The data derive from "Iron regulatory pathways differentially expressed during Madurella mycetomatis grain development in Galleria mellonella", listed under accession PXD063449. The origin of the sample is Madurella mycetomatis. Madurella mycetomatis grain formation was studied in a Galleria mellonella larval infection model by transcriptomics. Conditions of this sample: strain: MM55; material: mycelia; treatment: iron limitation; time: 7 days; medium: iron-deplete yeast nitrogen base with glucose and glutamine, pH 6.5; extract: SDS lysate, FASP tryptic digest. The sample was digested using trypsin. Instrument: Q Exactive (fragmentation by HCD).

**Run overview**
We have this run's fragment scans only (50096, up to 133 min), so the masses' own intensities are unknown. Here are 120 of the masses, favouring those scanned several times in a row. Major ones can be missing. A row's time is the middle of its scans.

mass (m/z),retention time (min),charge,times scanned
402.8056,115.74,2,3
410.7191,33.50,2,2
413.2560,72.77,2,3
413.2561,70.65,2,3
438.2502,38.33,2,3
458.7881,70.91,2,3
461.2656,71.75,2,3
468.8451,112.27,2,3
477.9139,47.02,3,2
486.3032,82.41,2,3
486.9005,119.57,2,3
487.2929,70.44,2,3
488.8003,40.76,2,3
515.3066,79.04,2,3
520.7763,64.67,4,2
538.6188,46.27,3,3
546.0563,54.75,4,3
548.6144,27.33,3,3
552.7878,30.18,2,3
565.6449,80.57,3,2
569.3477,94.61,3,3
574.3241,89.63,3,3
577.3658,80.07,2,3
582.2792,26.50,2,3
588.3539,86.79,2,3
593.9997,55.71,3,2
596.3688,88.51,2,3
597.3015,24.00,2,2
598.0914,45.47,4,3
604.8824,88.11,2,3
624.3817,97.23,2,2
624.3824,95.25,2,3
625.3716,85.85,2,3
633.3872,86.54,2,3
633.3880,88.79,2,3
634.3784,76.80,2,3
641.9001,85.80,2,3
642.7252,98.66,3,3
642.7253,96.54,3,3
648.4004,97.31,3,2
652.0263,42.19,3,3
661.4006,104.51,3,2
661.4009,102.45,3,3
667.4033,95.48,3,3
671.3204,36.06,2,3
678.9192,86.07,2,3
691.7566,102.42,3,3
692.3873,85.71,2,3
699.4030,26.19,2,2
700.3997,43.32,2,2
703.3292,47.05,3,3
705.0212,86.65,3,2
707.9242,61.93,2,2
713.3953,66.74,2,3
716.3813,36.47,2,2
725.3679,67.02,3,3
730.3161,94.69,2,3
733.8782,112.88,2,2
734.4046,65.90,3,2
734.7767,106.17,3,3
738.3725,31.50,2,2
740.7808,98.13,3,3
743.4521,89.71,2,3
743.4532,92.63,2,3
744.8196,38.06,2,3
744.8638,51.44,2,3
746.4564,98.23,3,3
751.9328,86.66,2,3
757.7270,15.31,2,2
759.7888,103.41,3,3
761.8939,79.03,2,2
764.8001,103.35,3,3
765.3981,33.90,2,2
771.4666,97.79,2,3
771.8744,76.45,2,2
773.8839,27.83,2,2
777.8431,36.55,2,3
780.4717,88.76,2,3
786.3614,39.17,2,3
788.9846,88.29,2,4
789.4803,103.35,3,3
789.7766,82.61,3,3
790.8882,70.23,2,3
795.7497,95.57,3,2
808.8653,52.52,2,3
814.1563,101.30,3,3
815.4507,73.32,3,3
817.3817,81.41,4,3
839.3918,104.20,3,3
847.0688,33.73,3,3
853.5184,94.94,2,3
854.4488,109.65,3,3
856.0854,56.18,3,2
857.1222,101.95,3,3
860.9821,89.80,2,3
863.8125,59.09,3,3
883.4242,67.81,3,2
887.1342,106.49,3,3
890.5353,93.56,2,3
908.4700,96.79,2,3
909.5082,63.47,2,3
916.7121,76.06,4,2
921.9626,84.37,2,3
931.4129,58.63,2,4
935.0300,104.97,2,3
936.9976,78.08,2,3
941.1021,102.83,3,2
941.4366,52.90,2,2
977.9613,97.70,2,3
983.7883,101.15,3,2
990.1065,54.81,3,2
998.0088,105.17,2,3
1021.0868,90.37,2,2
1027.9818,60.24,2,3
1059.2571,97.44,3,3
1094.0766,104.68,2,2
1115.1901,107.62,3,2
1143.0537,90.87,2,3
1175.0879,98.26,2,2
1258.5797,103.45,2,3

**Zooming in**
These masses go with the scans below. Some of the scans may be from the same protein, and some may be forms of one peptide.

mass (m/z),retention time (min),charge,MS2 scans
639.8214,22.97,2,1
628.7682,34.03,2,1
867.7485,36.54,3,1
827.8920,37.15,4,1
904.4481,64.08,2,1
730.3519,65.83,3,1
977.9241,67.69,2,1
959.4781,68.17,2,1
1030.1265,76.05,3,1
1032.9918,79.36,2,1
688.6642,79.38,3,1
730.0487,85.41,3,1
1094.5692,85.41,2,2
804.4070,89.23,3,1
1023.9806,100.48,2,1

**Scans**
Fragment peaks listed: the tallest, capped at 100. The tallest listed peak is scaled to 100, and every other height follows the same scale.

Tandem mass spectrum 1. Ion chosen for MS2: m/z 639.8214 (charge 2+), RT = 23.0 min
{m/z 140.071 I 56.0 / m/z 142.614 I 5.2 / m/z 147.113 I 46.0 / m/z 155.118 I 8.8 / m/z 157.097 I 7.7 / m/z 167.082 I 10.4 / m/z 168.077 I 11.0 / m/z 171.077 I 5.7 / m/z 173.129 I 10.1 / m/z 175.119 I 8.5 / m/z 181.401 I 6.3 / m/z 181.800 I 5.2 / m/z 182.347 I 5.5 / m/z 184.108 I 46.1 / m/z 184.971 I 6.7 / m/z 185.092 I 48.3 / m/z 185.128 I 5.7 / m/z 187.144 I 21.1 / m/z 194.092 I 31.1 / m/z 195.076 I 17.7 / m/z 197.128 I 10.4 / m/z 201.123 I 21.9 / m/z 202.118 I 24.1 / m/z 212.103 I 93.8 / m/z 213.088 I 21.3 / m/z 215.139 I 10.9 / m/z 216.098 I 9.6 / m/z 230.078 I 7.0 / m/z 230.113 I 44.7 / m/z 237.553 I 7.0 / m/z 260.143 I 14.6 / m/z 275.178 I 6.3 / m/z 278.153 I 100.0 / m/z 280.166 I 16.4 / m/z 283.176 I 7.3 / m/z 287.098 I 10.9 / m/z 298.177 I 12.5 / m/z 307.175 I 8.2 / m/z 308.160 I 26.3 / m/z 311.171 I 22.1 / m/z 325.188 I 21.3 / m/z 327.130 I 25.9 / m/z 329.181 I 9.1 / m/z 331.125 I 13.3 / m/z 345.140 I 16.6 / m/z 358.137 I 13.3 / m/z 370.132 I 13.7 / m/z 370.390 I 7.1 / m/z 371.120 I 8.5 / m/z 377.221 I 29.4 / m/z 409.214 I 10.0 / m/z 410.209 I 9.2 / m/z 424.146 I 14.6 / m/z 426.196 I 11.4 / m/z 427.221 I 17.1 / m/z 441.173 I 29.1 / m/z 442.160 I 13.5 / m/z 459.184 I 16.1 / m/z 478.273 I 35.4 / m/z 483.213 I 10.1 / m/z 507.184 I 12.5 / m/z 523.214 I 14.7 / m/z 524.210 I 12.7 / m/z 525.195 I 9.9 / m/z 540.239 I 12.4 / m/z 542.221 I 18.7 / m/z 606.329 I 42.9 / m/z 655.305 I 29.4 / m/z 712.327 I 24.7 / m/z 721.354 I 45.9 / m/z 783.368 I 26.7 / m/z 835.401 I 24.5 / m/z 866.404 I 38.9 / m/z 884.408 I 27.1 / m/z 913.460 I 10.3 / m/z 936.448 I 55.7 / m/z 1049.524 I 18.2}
Proposed sequence: QTITNDGATVMK, secure
Annotation:
mz,ion
147.113,y(1)+
173.129,int. TV-CO
187.144,int. TI-CO
197.128,int. TI-H2O
201.123,int. TV
202.118,a(2)+
212.103,b(2)-H2O+
213.088,b(2)-NH3+
215.139,int. TI
216.098,int. TN
230.078,int. ND
230.113,b(2)+
260.143,y(2)-H2O+
278.153,y(2)+
287.098,int. NDG
311.171,int. ITN-H2O
325.188,b(3)-H2O+
329.181,int. ITN
331.125,int. TND
345.140,int. DGAT
358.137,int. NDGA
377.221,y(3)+
427.221,b(4)-NH3+
478.273,y(4)+
606.329,y(6)+
655.305,b(6)-H2O+
712.327,b(7)-H2O+
721.354,y(7)+
783.368,b(8)-H2O+
835.401,y(8)+
884.408,b(9)-H2O+
936.448,y(9)+
1049.524,y(10)+

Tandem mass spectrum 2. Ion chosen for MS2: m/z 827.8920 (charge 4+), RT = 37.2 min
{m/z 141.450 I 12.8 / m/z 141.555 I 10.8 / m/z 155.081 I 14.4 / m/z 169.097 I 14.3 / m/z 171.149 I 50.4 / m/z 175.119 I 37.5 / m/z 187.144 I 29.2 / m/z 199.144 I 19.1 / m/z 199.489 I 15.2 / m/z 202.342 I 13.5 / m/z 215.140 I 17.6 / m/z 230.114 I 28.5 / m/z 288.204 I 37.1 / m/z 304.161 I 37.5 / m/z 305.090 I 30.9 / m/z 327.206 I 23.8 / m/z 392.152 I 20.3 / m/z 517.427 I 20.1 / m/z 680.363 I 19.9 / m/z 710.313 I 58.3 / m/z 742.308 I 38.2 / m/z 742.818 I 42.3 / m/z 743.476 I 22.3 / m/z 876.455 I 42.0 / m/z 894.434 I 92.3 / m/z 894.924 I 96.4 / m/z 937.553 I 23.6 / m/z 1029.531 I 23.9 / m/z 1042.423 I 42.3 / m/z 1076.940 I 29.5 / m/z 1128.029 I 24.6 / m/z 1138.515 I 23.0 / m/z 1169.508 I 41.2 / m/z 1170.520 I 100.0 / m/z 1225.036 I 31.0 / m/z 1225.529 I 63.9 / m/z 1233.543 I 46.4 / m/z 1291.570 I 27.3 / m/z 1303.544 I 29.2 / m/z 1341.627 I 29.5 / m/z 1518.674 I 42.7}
Proposed sequence: VVQATGATIQSTC(+57.02)SDIRPEHLGTC(+57.02)GSFEER picked at isotope +2, probable
Annotation:
mz,ion
171.149,a(2)+
175.119,y(1)+
199.144,b(2)+
230.114,int. ATG
304.161,y(2)+
305.090,int. C(+57.02)GS
327.206,b(3)+
894.434,y(15)++
1042.423,y(9)+
1169.508,y(20)++
1225.036,y(21)-NH3++
1225.529,y(21)-NH3++ isotope
1233.543,y(21)++
1518.674,y(13)+

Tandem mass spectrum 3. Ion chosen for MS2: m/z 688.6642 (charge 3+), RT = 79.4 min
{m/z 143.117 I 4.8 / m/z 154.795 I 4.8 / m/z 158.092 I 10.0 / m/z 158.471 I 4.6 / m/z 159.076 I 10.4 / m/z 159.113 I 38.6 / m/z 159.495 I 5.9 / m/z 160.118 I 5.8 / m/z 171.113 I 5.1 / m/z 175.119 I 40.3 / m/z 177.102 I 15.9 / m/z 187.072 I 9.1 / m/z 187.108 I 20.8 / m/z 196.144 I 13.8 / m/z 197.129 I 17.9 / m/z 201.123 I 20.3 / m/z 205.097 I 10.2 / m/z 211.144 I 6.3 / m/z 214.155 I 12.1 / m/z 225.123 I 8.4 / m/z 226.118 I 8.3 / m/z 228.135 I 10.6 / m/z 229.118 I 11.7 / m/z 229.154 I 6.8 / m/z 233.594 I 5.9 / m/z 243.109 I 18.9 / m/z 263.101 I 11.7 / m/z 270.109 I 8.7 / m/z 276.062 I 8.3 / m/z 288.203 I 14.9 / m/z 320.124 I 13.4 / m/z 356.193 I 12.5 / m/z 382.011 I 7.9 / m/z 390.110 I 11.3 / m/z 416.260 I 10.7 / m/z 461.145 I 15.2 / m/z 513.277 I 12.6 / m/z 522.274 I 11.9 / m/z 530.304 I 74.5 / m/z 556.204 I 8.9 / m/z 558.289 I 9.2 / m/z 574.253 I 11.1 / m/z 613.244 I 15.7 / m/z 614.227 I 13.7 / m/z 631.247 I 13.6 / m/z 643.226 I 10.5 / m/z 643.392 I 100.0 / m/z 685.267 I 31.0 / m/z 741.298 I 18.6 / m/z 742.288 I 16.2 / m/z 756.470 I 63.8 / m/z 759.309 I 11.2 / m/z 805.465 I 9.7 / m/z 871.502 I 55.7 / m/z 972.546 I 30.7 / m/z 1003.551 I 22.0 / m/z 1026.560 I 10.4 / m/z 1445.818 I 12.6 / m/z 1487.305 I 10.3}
Proposed sequence: QLC(+57.02)DNAGFDATDILNQLR, secure
Annotation:
mz,ion
158.092,y(1)-NH3+
159.076,int. DA-CO
175.119,y(1)+
177.102,int. GF-CO
187.072,int. DA
201.123,int. DI-CO
205.097,int. GF
214.155,a(2)+
225.123,b(2)-NH3+
228.135,int. LN
229.118,int. DI
243.109,int. NQ
263.101,int. FD
276.062,int. C(+57.02)D
288.203,y(2)+
320.124,int. GFD
356.193,int. LNQ
390.110,int. C(+57.02)DN
416.260,y(3)+
461.145,int. C(+57.02)DNA
513.277,y(4)-NH3+
530.304,y(4)+
613.244,b(5)-H2O+
614.227,b(5)-NH3+
631.247,b(5)+
643.392,y(5)+
685.267,b(6)-NH3+
741.298,b(7)-H2O+
742.288,b(7)-NH3+
756.470,y(6)+
759.309,b(7)+
871.502,y(7)+
972.546,y(8)+
1026.560,y(9)-NH3+

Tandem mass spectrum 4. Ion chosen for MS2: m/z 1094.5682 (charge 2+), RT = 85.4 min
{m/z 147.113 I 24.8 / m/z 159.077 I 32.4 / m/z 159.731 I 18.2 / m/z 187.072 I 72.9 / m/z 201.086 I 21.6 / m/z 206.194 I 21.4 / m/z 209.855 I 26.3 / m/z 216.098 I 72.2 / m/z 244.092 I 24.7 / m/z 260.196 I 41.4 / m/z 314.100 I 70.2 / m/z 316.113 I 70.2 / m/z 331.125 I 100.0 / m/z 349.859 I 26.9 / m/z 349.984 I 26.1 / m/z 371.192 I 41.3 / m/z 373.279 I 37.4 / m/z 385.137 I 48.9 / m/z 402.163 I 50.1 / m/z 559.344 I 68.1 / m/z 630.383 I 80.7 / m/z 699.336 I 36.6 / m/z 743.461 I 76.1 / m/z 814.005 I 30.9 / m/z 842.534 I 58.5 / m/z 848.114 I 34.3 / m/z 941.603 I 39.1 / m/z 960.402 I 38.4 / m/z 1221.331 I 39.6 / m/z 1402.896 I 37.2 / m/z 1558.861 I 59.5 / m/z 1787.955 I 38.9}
Proposed sequence: SQDAEVGDGTTSVVVLAGEILK, secure
Annotation:
mz,ion
147.113,y(1)+
159.077,int. GT
187.072,int. DA
201.086,int. AE
216.098,b(2)+
244.092,int. QD
260.196,y(2)+
314.100,b(3)-NH3+
316.113,int. DAE
331.125,b(3)+
371.192,int. LAGE
373.279,y(3)+
385.137,b(4)-NH3+
402.163,b(4)+
559.344,y(5)+
630.383,y(6)+
743.461,y(7)+
842.534,y(8)+
941.603,y(9)+
960.402,b(10)+
1558.861,y(16)+

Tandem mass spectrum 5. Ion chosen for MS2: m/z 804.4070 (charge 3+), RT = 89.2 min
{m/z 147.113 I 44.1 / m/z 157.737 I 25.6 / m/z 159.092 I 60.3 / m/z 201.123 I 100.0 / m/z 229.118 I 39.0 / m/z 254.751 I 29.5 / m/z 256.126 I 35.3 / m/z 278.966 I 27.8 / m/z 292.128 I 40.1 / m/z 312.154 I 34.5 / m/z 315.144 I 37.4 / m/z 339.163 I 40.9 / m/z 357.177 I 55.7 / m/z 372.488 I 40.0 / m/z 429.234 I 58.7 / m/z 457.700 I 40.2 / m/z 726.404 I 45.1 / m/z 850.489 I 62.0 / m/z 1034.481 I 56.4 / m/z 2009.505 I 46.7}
Proposed sequence: VEQVSEYQAIVDAEWQIIYK, probable
Annotation:
mz,ion
147.113,y(1)+
159.092,W immonium
201.123,a(2)+
229.118,b(2)+
292.128,int. YQ
315.144,int. WQ
339.163,b(3)-H2O+
357.177,b(3)+
850.489,y(6)+
1034.481,b(9)+

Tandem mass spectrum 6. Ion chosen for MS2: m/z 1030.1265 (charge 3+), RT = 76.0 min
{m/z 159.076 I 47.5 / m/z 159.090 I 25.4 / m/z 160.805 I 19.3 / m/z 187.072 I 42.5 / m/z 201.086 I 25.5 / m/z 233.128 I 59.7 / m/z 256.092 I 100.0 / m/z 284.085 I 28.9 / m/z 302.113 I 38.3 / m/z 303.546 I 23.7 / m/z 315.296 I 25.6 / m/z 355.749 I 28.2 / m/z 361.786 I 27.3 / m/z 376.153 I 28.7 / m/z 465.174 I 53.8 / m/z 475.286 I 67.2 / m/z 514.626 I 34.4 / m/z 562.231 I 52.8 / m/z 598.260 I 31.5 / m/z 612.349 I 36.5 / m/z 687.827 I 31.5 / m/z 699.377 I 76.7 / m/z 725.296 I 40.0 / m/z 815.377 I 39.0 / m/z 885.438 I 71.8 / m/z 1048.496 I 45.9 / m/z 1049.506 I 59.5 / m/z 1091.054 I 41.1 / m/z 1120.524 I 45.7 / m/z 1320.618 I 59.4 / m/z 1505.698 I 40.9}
Proposed sequence: not identified

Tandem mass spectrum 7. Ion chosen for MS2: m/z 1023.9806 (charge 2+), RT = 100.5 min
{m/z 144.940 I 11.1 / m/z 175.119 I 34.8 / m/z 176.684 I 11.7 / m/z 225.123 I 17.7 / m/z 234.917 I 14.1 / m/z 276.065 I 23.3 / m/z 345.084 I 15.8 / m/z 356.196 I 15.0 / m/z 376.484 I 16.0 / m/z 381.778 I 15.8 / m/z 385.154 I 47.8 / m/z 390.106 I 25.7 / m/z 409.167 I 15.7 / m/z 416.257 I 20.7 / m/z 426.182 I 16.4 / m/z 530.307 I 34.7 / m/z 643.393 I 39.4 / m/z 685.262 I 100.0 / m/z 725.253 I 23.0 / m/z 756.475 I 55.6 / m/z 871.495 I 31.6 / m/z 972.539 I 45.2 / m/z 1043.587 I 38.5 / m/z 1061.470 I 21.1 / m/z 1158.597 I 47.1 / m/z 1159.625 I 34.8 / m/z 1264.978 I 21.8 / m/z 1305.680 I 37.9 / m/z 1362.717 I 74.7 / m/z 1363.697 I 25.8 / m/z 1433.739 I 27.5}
Against scan 3, this peptide measures about 17.02 Da lighter. The peaks in common include that scan's y(1)+, y(3)+, y(4)+, y(5)+, y(6)+, y(7)+ and y(8)+.
Proposed sequence: (-17.03)-QLC(+57.02)DNAGFDATDILNQLR, secure
Annotation:
mz,ion
175.119,y(1)+
225.123,b(2)+
276.065,int. C(+57.02)D
356.196,int. LNQ
385.154,b(3)+
390.106,int. C(+57.02)DN
416.257,y(3)+
530.307,y(4)+
643.393,y(5)+
685.262,b(6)+
725.253,b(7)-NH3+
756.475,y(6)+
871.495,y(7)+
972.539,y(8)+
1043.587,y(9)+
1158.597,y(10)+
1305.680,y(11)+
1362.717,y(12)+
1433.739,y(13)+

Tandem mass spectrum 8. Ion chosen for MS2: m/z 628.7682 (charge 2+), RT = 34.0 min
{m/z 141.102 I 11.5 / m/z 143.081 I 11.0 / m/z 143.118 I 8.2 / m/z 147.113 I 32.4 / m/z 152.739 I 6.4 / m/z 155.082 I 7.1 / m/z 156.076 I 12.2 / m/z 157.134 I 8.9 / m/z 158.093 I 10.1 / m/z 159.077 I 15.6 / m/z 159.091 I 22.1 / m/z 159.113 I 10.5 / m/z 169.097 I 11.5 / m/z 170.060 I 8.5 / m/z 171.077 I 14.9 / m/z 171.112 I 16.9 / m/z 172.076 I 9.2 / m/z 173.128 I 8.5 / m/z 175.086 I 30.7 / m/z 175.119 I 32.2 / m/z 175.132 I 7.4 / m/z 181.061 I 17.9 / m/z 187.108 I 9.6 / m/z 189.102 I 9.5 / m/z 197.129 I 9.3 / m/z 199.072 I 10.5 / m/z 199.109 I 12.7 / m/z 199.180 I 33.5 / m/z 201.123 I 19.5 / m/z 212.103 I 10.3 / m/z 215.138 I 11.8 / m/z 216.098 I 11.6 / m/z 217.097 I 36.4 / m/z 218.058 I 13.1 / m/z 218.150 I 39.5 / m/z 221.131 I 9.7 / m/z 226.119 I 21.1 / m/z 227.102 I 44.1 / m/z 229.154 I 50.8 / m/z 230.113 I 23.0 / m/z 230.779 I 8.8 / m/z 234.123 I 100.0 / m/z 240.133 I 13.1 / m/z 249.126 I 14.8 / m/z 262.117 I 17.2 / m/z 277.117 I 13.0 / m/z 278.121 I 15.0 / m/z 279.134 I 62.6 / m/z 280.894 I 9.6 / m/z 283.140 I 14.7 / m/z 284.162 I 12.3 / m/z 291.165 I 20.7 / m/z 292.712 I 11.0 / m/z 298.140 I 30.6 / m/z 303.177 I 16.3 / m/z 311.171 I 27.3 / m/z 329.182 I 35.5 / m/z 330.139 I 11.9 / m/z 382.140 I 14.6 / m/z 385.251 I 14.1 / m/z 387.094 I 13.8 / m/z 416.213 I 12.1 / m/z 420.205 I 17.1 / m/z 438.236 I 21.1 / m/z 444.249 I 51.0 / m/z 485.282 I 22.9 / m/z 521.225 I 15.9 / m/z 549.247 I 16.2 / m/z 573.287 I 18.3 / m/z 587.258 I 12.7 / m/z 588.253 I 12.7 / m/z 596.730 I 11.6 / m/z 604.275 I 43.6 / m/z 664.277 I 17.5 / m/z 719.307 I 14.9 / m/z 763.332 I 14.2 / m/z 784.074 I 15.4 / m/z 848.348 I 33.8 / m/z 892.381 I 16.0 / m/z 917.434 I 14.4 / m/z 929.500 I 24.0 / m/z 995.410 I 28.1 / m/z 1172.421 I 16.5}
Proposed sequence: NFFEDC(+57.02)PEAK, secure
Annotation:
mz,ion
147.113,y(1)+
201.123,y(2)-NH3+
218.150,y(2)+
234.123,a(2)+
262.117,b(2)+
298.140,int. PEA
329.182,y(3)-H2O+
444.249,y(4)+
587.258,y(5)-NH3+
604.275,y(5)+
719.307,y(6)+
848.348,y(7)+
995.410,y(8)+

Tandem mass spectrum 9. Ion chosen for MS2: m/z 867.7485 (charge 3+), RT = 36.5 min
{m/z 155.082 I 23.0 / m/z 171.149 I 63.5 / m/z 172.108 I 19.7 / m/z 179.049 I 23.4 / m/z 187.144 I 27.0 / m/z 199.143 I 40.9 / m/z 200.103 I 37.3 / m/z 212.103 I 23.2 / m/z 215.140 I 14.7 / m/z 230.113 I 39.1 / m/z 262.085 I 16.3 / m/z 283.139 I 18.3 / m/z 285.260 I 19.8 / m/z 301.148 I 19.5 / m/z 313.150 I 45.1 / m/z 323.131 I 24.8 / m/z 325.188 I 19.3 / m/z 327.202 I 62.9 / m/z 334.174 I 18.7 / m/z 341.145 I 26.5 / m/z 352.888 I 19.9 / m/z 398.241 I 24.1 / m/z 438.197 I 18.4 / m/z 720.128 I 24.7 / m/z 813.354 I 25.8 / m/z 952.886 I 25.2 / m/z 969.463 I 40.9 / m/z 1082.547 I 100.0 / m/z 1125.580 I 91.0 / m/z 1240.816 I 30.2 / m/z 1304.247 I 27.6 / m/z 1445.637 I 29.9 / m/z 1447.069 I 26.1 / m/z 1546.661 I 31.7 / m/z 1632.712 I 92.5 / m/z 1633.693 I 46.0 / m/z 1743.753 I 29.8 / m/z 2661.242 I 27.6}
Proposed sequence: VVQATGATIQSTC(+57.02)SDIRPEHLGTC(+57.02), probable
Annotation:
mz,ion
171.149,a(2)+
172.108,int. QA-CO
179.049,y(1)+
187.144,int. TI-CO
199.143,b(2)+
200.103,int. QA
212.103,int. ATG-H2O
215.140,int. TI
230.113,int. ATG
262.085,y(2)-H2O+
327.202,b(3)+
398.241,b(4)+
813.354,y(7)+
969.463,y(8)+
1082.547,y(9)+
1632.712,y(14)+
1743.753,y(15)-NH3+

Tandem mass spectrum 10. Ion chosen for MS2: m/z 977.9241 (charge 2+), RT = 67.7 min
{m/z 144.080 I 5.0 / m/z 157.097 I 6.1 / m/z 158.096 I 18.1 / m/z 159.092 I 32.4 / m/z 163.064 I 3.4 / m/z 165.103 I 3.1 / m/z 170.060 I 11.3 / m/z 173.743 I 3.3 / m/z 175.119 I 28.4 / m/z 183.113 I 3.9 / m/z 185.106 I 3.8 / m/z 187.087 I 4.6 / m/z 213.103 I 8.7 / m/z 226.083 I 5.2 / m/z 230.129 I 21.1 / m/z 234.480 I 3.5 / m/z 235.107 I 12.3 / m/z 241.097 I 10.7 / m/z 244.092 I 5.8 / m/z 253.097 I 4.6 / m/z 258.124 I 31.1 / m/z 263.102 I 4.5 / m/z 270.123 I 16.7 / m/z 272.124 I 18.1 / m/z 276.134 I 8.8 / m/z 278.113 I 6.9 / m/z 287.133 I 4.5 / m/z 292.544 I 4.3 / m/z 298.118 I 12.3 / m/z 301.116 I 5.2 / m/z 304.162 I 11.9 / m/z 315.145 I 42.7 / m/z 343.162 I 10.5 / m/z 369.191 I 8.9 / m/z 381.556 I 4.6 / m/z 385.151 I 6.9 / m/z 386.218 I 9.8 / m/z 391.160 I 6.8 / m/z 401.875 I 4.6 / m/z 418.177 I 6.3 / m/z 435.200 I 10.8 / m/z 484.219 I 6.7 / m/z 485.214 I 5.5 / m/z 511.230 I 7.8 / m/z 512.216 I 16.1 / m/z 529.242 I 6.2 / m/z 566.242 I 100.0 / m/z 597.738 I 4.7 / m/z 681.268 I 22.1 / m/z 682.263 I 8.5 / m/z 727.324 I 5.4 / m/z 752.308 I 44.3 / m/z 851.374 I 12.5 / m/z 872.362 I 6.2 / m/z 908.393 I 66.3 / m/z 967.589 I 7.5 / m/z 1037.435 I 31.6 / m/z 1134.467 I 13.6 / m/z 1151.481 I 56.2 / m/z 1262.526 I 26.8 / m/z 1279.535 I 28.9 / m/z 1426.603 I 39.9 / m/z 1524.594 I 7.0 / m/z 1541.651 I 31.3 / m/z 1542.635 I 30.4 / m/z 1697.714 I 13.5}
Proposed sequence: WAGVDFQNEGVADMMER, secure
Annotation:
mz,ion
157.097,int. GV
159.092,W immonium
175.119,y(1)+
226.083,int. NE-H2O
230.129,a(2)+
235.107,int. DF-CO
244.092,int. NE
258.124,b(2)+
263.102,int. DF
272.124,int. GVD
276.134,int. FQ
287.133,y(2)-NH3+
301.116,int. NEG
304.162,y(2)+
315.145,b(3)+
343.162,int. AGVD
391.160,int. DFQ
418.177,y(3)-NH3+
435.200,y(3)+
511.230,b(5)-H2O+
529.242,b(5)+
566.242,y(4)+
681.268,y(5)+
752.308,y(6)+
851.374,y(7)+
908.393,y(8)+
1037.435,y(9)+
1134.467,y(10)-NH3+
1151.481,y(10)+
1262.526,y(11)-NH3+
1279.535,y(11)+
1426.603,y(12)+
1524.594,y(13)-NH3+
1541.651,y(13)+
1697.714,y(15)+

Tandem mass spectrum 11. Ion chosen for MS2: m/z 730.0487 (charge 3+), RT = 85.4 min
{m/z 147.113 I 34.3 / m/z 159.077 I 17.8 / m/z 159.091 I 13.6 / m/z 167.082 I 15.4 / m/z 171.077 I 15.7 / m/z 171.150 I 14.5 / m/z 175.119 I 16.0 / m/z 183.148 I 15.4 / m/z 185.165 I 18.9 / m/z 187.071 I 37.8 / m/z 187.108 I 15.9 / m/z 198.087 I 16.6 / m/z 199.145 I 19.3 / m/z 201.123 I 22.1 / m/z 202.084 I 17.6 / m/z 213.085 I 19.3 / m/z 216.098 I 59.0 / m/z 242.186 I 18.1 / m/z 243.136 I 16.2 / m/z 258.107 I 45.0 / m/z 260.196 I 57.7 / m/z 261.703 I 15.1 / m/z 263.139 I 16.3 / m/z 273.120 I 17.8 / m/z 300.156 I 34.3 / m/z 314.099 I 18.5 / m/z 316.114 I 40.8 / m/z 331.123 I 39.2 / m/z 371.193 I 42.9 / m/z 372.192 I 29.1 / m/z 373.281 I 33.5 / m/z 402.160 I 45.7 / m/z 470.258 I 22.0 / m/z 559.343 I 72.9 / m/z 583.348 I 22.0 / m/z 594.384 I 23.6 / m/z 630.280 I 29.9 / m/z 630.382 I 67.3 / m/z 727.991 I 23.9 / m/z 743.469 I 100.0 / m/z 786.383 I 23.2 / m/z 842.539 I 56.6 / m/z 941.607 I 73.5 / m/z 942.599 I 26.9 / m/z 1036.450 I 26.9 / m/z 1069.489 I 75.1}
Same neutral mass as scan 4, at another charge and at about the same time. Recurring here: that scan's y(1)+, y(2)+, y(3)+, y(5)+, y(6)+, y(7)+, y(8)+ and y(9)+.
Proposed sequence: SQDAEVGDGTTSVVVLAGEILK, secure
Annotation:
mz,ion
147.113,y(1)+
159.077,int. GT
171.150,int. VV-CO
187.071,int. DA
187.108,int. SV
198.087,b(2)-H2O+
199.145,int. VV
216.098,b(2)+
242.186,y(2)-H2O+
243.136,int. EI
258.107,int. AGE
260.196,y(2)+
300.156,int. AEV
314.099,b(3)-NH3+
316.114,int. DAE
331.123,b(3)+
371.193,int. LAGE
373.281,y(3)+
402.160,b(4)+
559.343,y(5)+
630.280,b(6)+
630.382,y(6)+
743.469,y(7)+
842.539,y(8)+
941.607,y(9)+

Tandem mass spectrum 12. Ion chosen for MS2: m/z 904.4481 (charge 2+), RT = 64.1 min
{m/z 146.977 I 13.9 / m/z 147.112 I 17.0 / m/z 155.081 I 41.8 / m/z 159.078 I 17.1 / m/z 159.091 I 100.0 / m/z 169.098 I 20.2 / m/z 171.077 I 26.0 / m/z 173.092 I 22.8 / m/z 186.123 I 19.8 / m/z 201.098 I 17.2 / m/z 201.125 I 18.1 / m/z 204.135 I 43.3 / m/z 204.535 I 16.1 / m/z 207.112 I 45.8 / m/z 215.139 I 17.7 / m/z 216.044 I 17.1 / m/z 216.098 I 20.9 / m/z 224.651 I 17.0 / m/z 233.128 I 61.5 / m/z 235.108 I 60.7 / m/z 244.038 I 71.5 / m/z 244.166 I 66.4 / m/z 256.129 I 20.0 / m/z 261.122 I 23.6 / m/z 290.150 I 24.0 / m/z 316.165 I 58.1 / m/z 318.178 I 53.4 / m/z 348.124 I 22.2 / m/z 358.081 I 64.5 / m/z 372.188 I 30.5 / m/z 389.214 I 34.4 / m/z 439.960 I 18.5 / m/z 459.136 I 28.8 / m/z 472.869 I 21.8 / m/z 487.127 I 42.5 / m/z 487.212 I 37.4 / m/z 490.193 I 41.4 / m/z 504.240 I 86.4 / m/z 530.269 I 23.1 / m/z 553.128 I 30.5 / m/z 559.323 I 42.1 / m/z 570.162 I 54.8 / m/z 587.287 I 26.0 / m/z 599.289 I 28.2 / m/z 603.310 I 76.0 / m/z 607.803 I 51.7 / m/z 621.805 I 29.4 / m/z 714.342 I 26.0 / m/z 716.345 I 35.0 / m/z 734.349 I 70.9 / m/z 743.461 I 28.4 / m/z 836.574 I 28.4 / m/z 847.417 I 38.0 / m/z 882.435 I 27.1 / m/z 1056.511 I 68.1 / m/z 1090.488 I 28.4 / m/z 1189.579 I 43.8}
Proposed sequence: STLGPYGGDLLMVDANGK, probable
Annotation:
mz,ion
147.112,y(1)+
171.077,b(2)-H2O+
186.123,y(2)-H2O+
204.135,y(2)+
318.178,y(3)+
372.188,y(4)-NH3+
389.214,y(4)+
487.212,y(5)-NH3+
490.193,int. PYGGD
504.240,y(5)+
603.310,y(6)+
716.345,y(7)-H2O+
734.349,y(7)+
1189.579,y(12)+

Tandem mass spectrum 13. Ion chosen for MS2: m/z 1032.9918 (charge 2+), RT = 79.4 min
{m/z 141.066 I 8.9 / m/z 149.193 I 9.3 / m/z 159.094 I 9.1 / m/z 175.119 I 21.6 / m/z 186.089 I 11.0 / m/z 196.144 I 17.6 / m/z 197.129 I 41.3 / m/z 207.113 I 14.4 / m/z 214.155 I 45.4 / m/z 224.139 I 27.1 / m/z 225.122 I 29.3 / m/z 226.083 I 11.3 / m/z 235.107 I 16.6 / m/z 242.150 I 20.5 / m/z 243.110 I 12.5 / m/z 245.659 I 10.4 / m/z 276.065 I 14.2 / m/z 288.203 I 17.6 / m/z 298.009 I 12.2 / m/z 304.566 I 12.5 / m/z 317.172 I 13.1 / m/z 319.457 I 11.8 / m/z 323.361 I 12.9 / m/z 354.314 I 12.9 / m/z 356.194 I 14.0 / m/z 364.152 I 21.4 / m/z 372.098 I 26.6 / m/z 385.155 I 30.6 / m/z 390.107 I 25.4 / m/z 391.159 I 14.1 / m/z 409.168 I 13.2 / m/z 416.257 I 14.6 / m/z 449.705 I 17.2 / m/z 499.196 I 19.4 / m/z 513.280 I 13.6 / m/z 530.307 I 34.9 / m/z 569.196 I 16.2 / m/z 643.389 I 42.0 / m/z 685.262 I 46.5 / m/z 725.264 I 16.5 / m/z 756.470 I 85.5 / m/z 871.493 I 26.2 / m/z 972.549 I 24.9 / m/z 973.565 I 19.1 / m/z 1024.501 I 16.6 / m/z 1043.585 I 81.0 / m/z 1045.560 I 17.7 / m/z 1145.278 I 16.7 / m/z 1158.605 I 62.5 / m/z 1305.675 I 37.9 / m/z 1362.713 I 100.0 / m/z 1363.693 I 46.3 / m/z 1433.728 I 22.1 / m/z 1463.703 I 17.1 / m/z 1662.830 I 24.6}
Proposed sequence: QLC(+57.02)DNAGFDATDILNQLR picked at isotope +1, secure
Annotation:
mz,ion
175.119,y(1)+
186.089,int. NA
214.155,a(2)+
224.139,b(2)-H2O+
225.122,b(2)-NH3+
242.150,b(2)+
243.110,int. NQ
276.065,int. C(+57.02)D
288.203,y(2)+
356.194,int. LNQ
385.155,b(3)-NH3+
390.107,int. C(+57.02)DN
391.159,int. AGFD
416.257,y(3)+
499.196,b(4)-H2O+
513.280,y(4)-NH3+
530.307,y(4)+
643.389,y(5)+
685.262,b(6)-NH3+
756.470,y(6)+
871.493,y(7)+
972.549,y(8)+
1043.585,y(9)+
1158.605,y(10)+
1305.675,y(11)+
1362.713,y(12)+
1433.728,y(13)+
1662.830,y(15)+

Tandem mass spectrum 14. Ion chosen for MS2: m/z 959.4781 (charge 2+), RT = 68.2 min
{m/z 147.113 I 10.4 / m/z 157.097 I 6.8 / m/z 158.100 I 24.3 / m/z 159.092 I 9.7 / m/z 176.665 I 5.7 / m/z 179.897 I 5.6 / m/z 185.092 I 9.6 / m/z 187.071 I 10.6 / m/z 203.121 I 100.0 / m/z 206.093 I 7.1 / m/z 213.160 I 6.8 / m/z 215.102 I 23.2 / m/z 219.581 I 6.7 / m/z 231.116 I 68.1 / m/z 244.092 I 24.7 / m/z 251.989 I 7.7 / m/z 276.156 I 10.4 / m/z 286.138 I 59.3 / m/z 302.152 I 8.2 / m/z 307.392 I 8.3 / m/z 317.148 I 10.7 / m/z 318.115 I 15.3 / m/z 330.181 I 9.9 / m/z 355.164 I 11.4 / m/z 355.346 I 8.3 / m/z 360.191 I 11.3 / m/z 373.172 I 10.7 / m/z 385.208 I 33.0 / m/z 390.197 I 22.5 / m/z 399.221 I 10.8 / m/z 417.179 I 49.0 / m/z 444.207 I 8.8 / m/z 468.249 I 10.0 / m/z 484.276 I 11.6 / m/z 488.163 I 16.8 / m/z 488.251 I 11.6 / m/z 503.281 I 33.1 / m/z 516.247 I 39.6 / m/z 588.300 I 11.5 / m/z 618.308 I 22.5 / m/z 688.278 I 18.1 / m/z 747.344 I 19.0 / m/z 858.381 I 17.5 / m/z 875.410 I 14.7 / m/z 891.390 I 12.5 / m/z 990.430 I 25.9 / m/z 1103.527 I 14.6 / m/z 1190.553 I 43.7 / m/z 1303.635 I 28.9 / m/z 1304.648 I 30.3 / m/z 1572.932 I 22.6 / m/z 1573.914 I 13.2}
Proposed sequence: MVVDAVLSLDQEDLNEK, secure
Annotation:
mz,ion
147.113,y(1)+
187.071,int. DA
203.121,a(2)+
213.160,int. VL
215.102,int. VD
231.116,b(2)+
244.092,int. DQ
276.156,y(2)+
286.138,int. VDA
330.181,b(3)+
373.172,y(3)-NH3+
385.208,int. VVDA
390.197,y(3)+
399.221,int. DAVL
444.207,int. SLDQ
488.163,int. DQED
488.251,a(5)+
503.281,y(4)+
516.247,b(5)+
618.308,y(5)+
747.344,y(6)+
858.381,y(7)-NH3+
875.410,y(7)+
990.430,y(8)+
1103.527,y(9)+
1190.553,y(10)+
1303.635,y(11)+
1304.648,y(11)+ isotope

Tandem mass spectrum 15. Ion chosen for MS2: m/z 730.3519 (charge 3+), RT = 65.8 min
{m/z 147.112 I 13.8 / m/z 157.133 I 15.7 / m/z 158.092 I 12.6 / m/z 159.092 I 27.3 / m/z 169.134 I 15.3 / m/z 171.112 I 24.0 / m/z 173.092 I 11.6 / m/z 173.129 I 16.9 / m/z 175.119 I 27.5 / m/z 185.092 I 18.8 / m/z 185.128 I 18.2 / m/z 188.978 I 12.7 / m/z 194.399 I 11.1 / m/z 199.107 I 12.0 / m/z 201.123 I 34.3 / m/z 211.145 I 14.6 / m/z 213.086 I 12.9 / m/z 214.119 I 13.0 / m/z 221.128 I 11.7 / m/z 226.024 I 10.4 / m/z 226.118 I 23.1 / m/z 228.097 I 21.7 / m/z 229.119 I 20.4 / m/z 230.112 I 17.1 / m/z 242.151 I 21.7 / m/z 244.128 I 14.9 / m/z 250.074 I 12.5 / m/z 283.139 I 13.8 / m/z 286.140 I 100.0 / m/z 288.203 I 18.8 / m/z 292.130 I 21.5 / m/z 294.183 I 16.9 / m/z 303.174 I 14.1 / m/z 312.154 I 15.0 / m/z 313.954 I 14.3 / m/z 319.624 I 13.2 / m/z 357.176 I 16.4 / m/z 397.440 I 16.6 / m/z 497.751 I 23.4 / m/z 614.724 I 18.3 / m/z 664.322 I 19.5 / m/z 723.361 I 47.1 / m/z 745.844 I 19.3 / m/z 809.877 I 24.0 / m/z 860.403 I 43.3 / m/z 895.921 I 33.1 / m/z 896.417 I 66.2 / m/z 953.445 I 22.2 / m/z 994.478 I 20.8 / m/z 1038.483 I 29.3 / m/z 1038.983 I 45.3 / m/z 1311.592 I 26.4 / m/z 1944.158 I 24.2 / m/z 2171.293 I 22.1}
Proposed sequence: IGDLATQYFADRDIFC(+57.02)AGR, secure
Annotation:
mz,ion
158.092,y(1)-NH3+
171.112,b(2)+
175.119,y(1)+
286.140,b(3)+
303.174,y(3)+
357.176,int. GDLA
497.751,y(8)++
664.322,y(11)++
723.361,y(6)+
745.844,y(12)++
809.877,y(13)++
860.403,y(14)++
895.921,y(15)++
896.417,y(15)++ isotope
994.478,y(8)+
1038.483,y(18)++
1038.983,y(18)++ isotope

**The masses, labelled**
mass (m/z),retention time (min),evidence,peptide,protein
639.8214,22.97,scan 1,QTITNDGATVMK,T-complex protein 1 subunit eta (A0A175W079)
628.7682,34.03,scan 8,NFFEDC(+57.02)PEAK,T-complex protein 1 subunit eta (A0A175W079)
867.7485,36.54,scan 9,VVQATGATIQSTC(+57.02)SDIRPEHLGTC(+57.02),T-complex protein 1 subunit eta (A0A175W079)
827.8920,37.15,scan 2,VVQATGATIQSTC(+57.02)SDIRPEHLGTC(+57.02)GSFEER picked at isotope +2,T-complex protein 1 subunit eta (A0A175W079)
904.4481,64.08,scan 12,STLGPYGGDLLMVDANGK,T-complex protein 1 subunit eta (A0A175W079)
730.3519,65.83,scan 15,IGDLATQYFADRDIFC(+57.02)AGR,T-complex protein 1 subunit eta (A0A175W079)
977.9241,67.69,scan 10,WAGVDFQNEGVADMMER,T-complex protein 1 subunit eta (A0A175W079)
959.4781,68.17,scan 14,MVVDAVLSLDQEDLNEK,T-complex protein 1 subunit eta (A0A175W079)
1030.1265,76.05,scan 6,unknown,-
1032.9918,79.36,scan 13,QLC(+57.02)DNAGFDATDILNQLR picked at isotope +1,T-complex protein 1 subunit eta (A0A175W079)
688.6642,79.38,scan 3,QLC(+57.02)DNAGFDATDILNQLR,T-complex protein 1 subunit eta (A0A175W079)
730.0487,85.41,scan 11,SQDAEVGDGTTSVVVLAGEILK,T-complex protein 1 subunit eta (A0A175W079)
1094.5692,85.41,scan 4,SQDAEVGDGTTSVVVLAGEILK,T-complex protein 1 subunit eta (A0A175W079)
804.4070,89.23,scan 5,VEQVSEYQAIVDAEWQIIYK,T-complex protein 1 subunit eta (A0A175W079)
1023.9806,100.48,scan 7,(-17.03)-QLC(+57.02)DNAGFDATDILNQLR,T-complex protein 1 subunit eta (A0A175W079)

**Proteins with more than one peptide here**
- Scans 1, 2, 3, 4, 5, 7, 8, 9, 10, 11, 12, 13, 14 and 15: 11 peptides of T-complex protein 1 subunit eta (MMYC01_205392, A0A175W079). These scans cover residues 42-71, 89-110, 179-195, 259-278, 297-315, 324-353, 361-370, 451-468 and 477-493 of its 557 residues.